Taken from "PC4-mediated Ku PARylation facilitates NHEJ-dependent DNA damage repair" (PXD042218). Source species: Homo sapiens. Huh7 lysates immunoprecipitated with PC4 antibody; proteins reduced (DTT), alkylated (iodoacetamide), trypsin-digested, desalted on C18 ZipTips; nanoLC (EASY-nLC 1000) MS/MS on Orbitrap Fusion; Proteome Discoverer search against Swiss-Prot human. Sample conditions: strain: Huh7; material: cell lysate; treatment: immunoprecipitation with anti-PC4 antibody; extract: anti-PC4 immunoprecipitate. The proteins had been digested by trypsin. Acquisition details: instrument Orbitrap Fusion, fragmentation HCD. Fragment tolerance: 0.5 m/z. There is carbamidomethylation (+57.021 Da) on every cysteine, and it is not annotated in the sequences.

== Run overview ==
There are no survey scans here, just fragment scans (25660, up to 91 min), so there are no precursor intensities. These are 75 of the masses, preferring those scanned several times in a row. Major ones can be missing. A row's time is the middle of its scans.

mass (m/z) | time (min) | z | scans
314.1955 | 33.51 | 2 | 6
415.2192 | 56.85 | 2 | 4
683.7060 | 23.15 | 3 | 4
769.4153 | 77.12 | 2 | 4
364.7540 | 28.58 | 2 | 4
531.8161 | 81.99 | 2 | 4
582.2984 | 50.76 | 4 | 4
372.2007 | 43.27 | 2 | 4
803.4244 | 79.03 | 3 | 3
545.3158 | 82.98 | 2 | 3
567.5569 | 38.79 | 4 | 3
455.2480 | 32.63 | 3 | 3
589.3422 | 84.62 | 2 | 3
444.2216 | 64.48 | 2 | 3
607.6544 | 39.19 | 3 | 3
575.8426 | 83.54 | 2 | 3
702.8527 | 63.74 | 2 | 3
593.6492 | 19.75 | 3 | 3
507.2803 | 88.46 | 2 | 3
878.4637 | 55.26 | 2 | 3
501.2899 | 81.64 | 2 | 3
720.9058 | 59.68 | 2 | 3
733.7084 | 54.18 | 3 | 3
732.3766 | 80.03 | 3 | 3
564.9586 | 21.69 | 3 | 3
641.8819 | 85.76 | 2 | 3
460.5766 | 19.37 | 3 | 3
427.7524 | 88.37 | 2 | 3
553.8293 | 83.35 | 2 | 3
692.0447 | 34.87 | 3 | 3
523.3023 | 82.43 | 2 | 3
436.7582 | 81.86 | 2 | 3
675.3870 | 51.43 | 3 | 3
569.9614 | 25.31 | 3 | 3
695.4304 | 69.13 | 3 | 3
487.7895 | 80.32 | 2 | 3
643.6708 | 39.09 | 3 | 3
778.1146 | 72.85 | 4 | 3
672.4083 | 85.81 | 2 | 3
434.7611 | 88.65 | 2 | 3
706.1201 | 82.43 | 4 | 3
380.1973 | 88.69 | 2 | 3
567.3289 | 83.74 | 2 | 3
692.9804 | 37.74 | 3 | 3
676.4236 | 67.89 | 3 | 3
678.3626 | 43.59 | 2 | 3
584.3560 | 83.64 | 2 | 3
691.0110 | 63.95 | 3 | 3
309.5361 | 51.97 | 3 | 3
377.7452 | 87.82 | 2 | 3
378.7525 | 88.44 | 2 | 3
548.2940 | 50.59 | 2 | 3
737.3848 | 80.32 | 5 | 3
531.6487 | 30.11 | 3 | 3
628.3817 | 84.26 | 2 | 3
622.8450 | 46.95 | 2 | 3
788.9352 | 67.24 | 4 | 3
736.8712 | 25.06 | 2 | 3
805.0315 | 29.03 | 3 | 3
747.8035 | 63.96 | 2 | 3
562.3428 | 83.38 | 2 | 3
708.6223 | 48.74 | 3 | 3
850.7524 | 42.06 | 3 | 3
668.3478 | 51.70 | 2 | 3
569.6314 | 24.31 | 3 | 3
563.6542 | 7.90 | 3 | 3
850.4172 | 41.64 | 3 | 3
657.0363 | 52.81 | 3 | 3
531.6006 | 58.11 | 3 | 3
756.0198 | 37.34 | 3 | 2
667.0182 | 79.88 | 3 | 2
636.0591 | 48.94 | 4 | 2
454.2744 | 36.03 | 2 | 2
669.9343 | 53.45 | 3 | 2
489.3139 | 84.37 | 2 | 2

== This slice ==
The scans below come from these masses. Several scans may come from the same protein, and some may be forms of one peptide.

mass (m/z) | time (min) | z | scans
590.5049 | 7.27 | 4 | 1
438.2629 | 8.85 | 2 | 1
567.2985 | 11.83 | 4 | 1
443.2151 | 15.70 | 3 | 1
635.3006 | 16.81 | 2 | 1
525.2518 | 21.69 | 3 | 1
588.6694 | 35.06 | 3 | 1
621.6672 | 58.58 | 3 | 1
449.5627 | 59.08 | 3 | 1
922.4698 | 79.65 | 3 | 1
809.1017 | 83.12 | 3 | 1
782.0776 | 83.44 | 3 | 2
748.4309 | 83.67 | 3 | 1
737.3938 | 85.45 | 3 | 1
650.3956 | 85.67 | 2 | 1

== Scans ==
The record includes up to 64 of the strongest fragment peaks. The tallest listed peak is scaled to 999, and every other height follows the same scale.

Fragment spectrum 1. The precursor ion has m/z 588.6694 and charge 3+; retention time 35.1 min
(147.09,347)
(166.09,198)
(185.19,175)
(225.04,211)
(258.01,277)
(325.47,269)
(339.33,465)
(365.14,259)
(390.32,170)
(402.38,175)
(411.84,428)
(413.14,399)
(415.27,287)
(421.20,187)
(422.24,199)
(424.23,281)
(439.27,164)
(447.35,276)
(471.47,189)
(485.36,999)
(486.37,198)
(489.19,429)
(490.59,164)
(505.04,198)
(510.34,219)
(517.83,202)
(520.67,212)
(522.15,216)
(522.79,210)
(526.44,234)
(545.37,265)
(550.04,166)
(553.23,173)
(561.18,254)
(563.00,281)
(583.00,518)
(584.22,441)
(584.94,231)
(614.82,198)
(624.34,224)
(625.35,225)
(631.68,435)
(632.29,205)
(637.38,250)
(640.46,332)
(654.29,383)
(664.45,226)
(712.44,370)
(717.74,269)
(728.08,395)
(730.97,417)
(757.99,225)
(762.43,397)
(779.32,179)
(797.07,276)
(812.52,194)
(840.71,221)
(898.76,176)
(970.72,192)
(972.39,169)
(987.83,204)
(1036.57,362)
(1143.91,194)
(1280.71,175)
Peaks accounted for:
y1: 147.09
b7²⁺: 413.14
y4 or b4: 485.36
b9-H2O²⁺: 517.83
parent-H2O³⁺: 583.00
y11²⁺ or b11²⁺: 640.46
y6: 712.44
y9: 1036.57
Matches:
1. LKDKNEPVQNLPIQK: 99%
From: Phospholipase D1 (PLD1, Q13393)

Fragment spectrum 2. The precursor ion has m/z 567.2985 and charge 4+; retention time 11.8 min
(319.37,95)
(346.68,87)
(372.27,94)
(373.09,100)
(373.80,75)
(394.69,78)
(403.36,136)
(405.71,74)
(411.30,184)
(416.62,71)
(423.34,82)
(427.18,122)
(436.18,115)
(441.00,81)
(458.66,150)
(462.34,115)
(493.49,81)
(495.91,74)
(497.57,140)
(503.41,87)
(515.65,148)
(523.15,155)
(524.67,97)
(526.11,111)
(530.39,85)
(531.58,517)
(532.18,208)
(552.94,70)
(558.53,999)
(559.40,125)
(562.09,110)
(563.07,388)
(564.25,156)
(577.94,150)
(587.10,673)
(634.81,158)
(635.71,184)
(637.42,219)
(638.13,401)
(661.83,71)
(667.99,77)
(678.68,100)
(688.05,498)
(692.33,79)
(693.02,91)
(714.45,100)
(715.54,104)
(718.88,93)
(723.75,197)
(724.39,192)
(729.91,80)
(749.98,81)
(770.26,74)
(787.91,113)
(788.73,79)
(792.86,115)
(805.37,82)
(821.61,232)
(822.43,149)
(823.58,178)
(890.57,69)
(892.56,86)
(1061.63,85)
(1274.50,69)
Peaks accounted for:
b7²⁺: 346.68
y4: 372.27
b8²⁺: 411.30
b5: 436.18
b10²⁺: 497.57
y11²⁺: 558.53
parent-H2O⁴⁺: 563.07
y12²⁺: 587.10
y19³⁺: 634.81
y13²⁺: 637.42
y14²⁺: 688.05
b7: 692.33
y15²⁺: 723.75
y16²⁺: 787.91
y8: 890.57
b9: 892.56
Matches:
1. AGVHAQQEATTGPGAHRPKGPAK: 99%
From: Structure-specific endonuclease subunit SLX4 (SLX4, Q8IY92)

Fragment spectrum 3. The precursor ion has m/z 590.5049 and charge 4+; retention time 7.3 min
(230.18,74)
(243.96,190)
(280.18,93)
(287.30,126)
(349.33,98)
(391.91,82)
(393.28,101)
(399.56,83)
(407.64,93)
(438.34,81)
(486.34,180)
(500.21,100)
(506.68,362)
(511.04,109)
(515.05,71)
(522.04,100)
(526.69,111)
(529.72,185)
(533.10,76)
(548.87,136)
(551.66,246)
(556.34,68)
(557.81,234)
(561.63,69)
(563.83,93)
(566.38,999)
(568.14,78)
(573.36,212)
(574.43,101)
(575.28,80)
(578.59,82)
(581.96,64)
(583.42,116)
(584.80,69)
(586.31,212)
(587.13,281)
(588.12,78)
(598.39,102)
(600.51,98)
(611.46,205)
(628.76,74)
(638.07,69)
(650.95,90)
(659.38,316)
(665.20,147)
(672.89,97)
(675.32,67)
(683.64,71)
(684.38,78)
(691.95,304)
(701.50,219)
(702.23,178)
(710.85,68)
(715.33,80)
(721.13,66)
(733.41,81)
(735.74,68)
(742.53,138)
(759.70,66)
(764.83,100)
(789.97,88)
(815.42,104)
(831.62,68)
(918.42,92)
Peaks accounted for:
b3: 287.30
y3: 349.33
y4: 486.34
y14³⁺: 506.68
parent-H3PO4⁴⁺: 566.38
y5: 573.36
y5 isotope: 574.43
parent-H2O⁴⁺: 586.31
y11²⁺: 598.39
b13-H3PO4²⁺: 638.07
y19-H3PO4³⁺: 659.38
y18³⁺: 672.89
b7: 675.32
y6-H2O: 684.38
y19³⁺: 691.95
y13²⁺: 710.85
b14²⁺: 715.33
y14²⁺: 759.70
Matches:
1. GTKGSEDS(ph)PPKHAGNNESHSSR: 90%
From: Phosphatidylserine synthase 1 (PTDSS1, P48651)

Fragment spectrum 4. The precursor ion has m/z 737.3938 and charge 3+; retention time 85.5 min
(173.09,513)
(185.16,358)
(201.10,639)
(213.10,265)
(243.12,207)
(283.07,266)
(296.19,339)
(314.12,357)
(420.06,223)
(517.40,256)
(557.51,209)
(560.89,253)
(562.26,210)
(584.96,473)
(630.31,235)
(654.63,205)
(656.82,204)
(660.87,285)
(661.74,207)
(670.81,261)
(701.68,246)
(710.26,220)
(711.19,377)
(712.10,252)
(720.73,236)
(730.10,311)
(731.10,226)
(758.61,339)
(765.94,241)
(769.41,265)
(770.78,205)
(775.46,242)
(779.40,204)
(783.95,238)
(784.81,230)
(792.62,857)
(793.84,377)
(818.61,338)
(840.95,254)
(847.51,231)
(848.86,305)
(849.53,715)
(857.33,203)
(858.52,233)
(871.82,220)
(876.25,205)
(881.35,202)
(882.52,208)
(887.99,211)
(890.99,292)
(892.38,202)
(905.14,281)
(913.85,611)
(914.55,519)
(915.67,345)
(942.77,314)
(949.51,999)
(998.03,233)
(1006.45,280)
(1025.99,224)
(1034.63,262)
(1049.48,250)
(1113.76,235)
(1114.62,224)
Peaks accounted for:
a2: 173.09
b2: 201.10
b3-H2O: 296.19
b3: 314.12
y4: 517.40
y5: 630.31
y16³⁺ or b11²⁺: 670.81
y11²⁺: 711.19
y6: 758.61
y12²⁺: 792.62
b14²⁺: 847.51
y13²⁺: 848.86
y14²⁺: 913.85
y8: 1034.63
y17²⁺: 1049.48
Matches:
1. LSLAEIYEQEYIKLNQQK: 99%
From: U3 small nucleolar ribonucleoprotein protein MPP10 (MPHOSPH10, O00566)

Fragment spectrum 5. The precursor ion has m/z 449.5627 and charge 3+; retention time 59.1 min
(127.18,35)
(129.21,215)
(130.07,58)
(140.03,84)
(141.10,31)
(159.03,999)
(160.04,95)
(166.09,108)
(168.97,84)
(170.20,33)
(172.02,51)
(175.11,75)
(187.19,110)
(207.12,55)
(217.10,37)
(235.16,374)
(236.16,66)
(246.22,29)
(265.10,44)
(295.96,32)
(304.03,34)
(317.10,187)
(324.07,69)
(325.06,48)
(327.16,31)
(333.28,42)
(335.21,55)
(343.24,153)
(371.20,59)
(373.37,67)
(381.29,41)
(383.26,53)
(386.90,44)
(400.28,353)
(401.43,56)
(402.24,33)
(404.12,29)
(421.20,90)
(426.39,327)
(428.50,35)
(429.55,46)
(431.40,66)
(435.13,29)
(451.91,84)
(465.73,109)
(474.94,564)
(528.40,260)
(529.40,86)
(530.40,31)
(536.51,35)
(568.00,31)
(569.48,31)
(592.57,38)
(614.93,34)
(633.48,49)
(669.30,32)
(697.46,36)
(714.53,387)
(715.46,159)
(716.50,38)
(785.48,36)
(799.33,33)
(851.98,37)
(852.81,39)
Peaks accounted for:
imm. W: 159.03
y1: 175.11
y2: 246.22
b5²⁺ or y8³⁺: 317.10
y3: 343.24
a3: 371.20
y4-NH3: 383.26
y4: 400.28
y4 isotope: 401.43
y7²⁺: 426.39
y8²⁺: 474.94
y5: 528.40
y5 isotope: 529.40
y9²⁺: 568.00
y6: 714.53
y6 isotope: 715.46
Matches:
1. (pyro)-QTWPHWKGPAR: 99%
From: Unconventional myosin-Ib (MYO1B, O43795)

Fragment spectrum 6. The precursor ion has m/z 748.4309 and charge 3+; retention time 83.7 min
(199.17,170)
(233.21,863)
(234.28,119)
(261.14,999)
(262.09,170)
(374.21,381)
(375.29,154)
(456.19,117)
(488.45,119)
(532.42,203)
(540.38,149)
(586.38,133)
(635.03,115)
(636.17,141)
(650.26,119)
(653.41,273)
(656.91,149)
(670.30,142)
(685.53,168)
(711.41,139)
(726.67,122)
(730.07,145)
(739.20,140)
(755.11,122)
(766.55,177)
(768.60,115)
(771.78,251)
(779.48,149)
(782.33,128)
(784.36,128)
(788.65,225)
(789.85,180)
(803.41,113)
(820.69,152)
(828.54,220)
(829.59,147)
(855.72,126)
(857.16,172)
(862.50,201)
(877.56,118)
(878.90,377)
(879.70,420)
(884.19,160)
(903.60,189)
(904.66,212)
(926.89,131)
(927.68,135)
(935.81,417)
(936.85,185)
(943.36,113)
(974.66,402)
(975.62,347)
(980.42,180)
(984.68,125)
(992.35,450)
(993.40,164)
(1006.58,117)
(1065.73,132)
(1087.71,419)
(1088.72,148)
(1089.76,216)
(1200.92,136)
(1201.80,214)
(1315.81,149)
Peaks accounted for:
a2: 233.21
b2: 261.14
b3: 374.21
y5: 532.42
b6-NH3: 685.53
y14²⁺: 771.78
y7: 788.65
y15²⁺: 828.54
y16²⁺: 878.90
y8: 903.60
y17²⁺: 935.81
y9: 974.66
y18²⁺: 992.35
y19²⁺: 1065.73
y10: 1087.71
y10 isotope: 1088.72
y11: 1200.92
Matches:
1. IFLLTNNNLLLADQKSGQIK: 99%
From: Unconventional myosin-Ib (MYO1B, O43795)

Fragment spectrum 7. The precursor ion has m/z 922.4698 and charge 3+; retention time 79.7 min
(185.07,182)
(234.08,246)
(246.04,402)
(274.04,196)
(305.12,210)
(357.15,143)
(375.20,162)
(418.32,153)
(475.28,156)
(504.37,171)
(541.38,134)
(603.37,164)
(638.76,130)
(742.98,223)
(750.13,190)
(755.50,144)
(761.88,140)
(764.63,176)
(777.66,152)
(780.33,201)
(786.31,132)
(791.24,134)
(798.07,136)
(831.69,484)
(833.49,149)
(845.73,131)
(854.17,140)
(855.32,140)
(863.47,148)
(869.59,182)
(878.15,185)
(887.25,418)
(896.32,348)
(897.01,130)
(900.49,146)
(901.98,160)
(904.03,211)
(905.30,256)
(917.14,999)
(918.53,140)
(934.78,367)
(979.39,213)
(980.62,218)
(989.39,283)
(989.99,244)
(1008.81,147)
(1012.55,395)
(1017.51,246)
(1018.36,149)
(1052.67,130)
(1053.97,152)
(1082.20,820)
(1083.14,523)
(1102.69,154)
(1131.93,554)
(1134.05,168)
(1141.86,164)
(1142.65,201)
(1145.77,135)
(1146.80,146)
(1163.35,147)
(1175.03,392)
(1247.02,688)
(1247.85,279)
Peaks accounted for:
y2: 234.08
a2: 246.04
b2: 274.04
y3: 305.12
b3-H2O: 357.15
b3: 375.20
y4: 418.32
y5: 475.28
b4: 504.37
b5: 603.37
b20³⁺: 764.63
b14²⁺: 780.33
y23³⁺: 831.69
b15²⁺: 854.17
y18²⁺: 989.99
b10 or b18²⁺: 1017.51
y19²⁺: 1053.97
y20²⁺: 1082.20
y21²⁺: 1131.93
b21²⁺: 1175.03
y23²⁺: 1247.02
Matches:
1. CLTEVGKATGRPECFLTIQEGLASK: 99%
From: U3 small nucleolar ribonucleoprotein protein MPP10 (MPHOSPH10, O00566)

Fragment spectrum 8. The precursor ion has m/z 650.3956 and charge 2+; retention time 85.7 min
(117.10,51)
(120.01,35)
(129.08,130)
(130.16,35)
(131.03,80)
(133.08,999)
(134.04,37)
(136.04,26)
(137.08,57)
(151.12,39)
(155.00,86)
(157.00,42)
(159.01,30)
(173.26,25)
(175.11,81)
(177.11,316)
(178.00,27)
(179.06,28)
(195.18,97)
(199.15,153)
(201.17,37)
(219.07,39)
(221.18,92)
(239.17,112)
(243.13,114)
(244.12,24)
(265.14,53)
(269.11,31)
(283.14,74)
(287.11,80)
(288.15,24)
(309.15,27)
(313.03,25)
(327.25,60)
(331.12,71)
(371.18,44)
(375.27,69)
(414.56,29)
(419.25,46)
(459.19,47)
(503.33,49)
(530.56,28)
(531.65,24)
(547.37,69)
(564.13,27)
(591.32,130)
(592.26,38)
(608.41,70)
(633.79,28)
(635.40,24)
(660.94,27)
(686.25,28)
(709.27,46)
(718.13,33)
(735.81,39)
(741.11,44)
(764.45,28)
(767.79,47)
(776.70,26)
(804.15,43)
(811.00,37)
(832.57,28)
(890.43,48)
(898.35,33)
Peaks accounted for: none made
Matches: unidentified

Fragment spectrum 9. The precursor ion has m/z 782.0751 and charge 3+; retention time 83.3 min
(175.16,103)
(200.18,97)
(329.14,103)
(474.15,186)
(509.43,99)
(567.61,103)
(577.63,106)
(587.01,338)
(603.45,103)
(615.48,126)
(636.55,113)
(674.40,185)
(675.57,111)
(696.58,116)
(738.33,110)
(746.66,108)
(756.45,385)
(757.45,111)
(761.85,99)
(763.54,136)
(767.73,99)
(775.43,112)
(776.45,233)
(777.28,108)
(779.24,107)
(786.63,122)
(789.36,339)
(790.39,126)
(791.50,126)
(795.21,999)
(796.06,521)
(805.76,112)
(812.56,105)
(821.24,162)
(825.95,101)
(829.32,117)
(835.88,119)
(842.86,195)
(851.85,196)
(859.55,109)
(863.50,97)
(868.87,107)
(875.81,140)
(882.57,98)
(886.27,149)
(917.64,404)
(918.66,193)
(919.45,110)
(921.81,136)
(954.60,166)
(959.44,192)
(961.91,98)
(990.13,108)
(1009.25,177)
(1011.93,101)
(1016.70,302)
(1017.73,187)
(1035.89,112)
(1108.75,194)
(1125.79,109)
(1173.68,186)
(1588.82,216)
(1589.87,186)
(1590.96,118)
Peaks accounted for:
y1: 175.16
b2: 200.18
b3: 329.14
y4: 474.15
y11²⁺ or b11²⁺: 587.01
y5: 603.45
b12²⁺: 615.48
y6: 674.40
y14²⁺: 746.66
b7: 756.45
b7 isotope: 757.45
parent-H2O³⁺: 776.45
y7: 789.36
y7 isotope: 790.39
y15²⁺: 795.21
b16²⁺: 835.88
y16²⁺: 851.85
a9: 882.57
y8: 917.64
y8 isotope: 918.66
y18²⁺: 959.44
y9: 1016.70
y9 isotope: 1017.73
y21²⁺: 1108.75
y15: 1588.82
y15 isotope: 1589.87
Matches:
1. KAEVNTIPGFDGVVKDAEEAVR: 99%
From: Propionyl-CoA carboxylase alpha chain, mitochondrial (PCCA, P05165)

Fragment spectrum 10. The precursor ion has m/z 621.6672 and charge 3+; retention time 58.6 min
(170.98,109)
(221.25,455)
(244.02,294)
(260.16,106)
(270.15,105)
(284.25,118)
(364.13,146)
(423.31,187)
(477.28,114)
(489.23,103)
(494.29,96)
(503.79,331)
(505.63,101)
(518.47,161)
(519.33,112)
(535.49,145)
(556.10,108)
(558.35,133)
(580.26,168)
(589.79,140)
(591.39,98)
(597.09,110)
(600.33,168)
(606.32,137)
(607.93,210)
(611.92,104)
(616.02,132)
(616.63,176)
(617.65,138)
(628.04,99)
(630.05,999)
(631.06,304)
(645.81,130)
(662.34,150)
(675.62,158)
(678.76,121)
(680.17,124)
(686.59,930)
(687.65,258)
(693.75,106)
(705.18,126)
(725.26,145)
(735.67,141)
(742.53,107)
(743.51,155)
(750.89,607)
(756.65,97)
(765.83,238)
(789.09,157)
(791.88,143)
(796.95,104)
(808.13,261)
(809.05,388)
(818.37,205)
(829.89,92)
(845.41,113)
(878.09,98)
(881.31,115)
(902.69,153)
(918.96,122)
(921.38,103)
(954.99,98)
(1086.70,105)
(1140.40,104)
Peaks accounted for:
a2: 221.25
y4²⁺: 260.16
b3: 364.13
parent-H2O³⁺: 616.02
y11²⁺: 630.05
y12²⁺: 686.59
y6: 705.18
y13²⁺: 750.89
y14²⁺: 808.13
b15²⁺: 845.41
Matches:
1. TFDKILVANRGEIACR: 99%
From: Propionyl-CoA carboxylase alpha chain, mitochondrial (PCCA, P05165)

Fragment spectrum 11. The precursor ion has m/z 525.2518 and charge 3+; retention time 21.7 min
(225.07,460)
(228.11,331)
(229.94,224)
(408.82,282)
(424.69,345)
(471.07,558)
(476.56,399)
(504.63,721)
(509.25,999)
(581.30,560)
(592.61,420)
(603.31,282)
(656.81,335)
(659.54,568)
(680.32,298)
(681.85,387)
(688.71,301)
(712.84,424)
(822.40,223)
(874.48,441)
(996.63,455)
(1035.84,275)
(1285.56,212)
Peaks accounted for: none made
Matches: no peptide assigned

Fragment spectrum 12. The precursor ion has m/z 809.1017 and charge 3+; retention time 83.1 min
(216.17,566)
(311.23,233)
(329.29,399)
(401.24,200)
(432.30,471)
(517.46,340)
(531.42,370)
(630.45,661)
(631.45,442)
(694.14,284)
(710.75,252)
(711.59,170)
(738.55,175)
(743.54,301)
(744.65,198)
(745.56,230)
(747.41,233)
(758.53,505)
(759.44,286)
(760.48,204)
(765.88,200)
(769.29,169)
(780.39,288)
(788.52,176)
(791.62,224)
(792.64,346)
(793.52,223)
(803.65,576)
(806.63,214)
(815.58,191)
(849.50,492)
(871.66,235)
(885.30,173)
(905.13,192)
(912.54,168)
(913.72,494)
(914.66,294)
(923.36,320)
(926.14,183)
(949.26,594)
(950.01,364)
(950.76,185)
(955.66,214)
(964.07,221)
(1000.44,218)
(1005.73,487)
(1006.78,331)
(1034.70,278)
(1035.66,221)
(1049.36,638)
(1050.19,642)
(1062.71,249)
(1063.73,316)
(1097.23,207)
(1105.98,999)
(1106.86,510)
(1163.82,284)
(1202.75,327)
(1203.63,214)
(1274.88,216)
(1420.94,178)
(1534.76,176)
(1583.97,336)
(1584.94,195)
Relative to scan 4, the neutral mass is about 215.12 Da heavier. Shared peaks include that scan's y4, y5, y6, y8, y12²⁺, y14²⁺ and y17²⁺.
Peaks accounted for:
b2: 216.17
b3-H2O: 311.23
b3: 329.29
y4: 517.46
y5: 630.45
y6: 758.53
y6 isotope: 759.44
y19³⁺: 780.39
y12²⁺: 792.64
y7: 871.66
y14²⁺: 913.72
y15²⁺: 949.26
y16²⁺ or b9: 1005.73
y8: 1034.70
y8 isotope: 1035.66
y17²⁺: 1049.36
y18²⁺: 1105.98
y9: 1163.82
y11: 1420.94
y12: 1583.97
y12 isotope: 1584.94
Matches:
1. SKLSLAEIYEQEYIKLNQQK: 99%
From: U3 small nucleolar ribonucleoprotein protein MPP10 (MPHOSPH10, O00566)

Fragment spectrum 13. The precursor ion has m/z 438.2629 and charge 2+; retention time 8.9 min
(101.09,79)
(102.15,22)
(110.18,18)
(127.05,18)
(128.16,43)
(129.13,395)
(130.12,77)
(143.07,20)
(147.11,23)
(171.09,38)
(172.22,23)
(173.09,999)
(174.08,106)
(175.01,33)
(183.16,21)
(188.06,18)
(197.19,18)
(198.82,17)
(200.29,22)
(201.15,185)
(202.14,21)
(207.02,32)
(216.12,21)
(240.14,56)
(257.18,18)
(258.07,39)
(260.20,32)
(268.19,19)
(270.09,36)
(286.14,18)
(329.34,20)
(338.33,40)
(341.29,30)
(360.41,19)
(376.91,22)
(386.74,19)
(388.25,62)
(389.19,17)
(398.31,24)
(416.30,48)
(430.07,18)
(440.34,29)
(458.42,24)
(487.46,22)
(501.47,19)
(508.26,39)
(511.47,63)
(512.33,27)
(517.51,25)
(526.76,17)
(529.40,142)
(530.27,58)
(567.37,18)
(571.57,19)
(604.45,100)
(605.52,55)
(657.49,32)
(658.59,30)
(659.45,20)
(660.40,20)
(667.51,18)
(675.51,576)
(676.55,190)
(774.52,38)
Peaks accounted for:
y1-H2O: 129.13
y1: 147.11
a2: 173.09
b2-H2O: 183.16
b2: 201.15
y2: 260.20
b4-H2O: 341.29
y3: 388.25
y3 isotope: 389.19
y4: 517.51
y5: 604.45
y6-H2O: 657.49
y6: 675.51
y6 isotope: 676.55
y7: 774.52
Matches:
1. TVASEKLK: 98%
From: U3 small nucleolar ribonucleoprotein protein MPP10 (MPHOSPH10, O00566)

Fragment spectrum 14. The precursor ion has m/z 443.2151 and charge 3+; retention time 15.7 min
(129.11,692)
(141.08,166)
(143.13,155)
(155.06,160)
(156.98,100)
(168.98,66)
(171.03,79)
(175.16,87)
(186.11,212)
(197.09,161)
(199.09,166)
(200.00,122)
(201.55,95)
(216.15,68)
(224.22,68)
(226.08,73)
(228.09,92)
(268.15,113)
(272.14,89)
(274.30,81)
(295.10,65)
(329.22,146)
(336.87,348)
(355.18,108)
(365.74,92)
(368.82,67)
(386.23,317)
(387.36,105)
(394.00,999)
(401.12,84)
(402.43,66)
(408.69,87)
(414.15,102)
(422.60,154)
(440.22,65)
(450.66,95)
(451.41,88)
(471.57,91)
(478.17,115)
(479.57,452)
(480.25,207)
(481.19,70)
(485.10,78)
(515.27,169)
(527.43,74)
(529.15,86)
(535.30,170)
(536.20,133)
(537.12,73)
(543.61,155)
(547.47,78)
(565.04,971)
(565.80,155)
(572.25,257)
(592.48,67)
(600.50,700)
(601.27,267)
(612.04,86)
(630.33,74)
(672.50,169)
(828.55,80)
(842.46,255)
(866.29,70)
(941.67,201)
Peaks accounted for:
b2: 129.11
y1: 175.16
y2: 272.14
y3: 329.22
y4: 386.23
y4 isotope: 387.36
y7²⁺: 394.00
b9²⁺: 414.15
y8²⁺: 451.41
y9²⁺: 479.57
y10-H2O²⁺: 527.43
b12²⁺: 529.15
y11²⁺: 565.04
y12²⁺: 600.50
Matches:
1. GAAGLGDERDGGPR: 99%
From: Isoform 2 of Band 4.1-like protein 4B (EPB41L4B, Q9H329-2) (or a close relative)

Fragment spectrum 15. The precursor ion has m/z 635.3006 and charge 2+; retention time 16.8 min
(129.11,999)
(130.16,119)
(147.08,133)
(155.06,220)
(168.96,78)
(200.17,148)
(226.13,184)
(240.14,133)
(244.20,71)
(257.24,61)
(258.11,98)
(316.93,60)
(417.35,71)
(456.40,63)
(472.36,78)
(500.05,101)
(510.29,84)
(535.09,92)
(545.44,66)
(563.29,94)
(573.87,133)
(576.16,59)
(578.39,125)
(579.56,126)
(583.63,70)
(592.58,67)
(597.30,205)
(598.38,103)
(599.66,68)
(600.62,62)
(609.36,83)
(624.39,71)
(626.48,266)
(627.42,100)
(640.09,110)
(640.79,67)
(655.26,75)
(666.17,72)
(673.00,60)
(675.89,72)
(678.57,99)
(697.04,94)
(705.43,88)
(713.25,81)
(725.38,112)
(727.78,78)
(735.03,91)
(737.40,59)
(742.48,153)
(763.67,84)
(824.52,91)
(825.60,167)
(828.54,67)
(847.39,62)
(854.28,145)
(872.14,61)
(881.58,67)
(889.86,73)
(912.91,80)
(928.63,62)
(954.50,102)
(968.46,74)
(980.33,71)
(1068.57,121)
Peaks accounted for:
y1-H2O: 129.11
y1: 147.08
y2-H2O: 258.11
b3: 316.93
y4: 510.29
y9²⁺: 535.09
y10²⁺: 578.39
y5: 597.30
y5 isotope: 598.38
parent-H2O²⁺: 626.48
b6-H2O: 655.26
y6: 725.38
b7-H2O: 742.48
y7: 824.52
b8: 847.39
y9: 1068.57
Matches:
1. NSDEVKSSFEK: 99%
From: U3 small nucleolar ribonucleoprotein protein MPP10 (MPHOSPH10, O00566)

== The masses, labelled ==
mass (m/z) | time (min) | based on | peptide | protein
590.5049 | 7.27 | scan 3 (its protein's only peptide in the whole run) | GTKGSEDS(ph)PPKHAGNNESHSSR | PTDSS1 (rests on one peptide)
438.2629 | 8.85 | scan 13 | TVASEKLK | MPHOSPH10
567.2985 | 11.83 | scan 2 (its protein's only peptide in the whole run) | AGVHAQQEATTGPGAHRPKGPAK | SLX4 (rests on one peptide)
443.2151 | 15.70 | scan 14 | GAAGLGDERDGGPR | EPB41L4B (or a close relative)
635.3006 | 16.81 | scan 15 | NSDEVKSSFEK | MPHOSPH10
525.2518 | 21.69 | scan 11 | not assigned | -
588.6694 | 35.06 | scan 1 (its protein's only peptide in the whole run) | LKDKNEPVQNLPIQK | PLD1 (rests on one peptide)
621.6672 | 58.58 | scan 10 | TFDKILVANRGEIACR | PCCA
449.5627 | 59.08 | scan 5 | (pyro)-QTWPHWKGPAR | MYO1B
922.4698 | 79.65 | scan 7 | CLTEVGKATGRPECFLTIQEGLASK | MPHOSPH10
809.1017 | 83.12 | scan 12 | SKLSLAEIYEQEYIKLNQQK | MPHOSPH10
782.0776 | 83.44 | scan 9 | KAEVNTIPGFDGVVKDAEEAVR | PCCA
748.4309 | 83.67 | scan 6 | IFLLTNNNLLLADQKSGQIK | MYO1B
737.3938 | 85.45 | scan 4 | LSLAEIYEQEYIKLNQQK | MPHOSPH10
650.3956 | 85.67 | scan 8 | not assigned | -

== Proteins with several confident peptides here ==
- Scans 4, 7, 12, 13 and 15: 5 peptides of U3 small nucleolar ribonucleoprotein protein MPP10 (MPHOSPH10, O00566). These scans cover residues 14-38, 352-362, 465-484 and 613-620 of its 681 residues.
- Scans 5 and 6: 2 peptides of Unconventional myosin-Ib (MYO1B, O43795). These scans cover residues 651-661 and 1007-1026 of its 1136 residues.
- Scans 9 and 10: 2 peptides of Propionyl-CoA carboxylase alpha chain, mitochondrial (PCCA, P05165). These scans cover residues 62-77 and 186-207 of its 728 residues.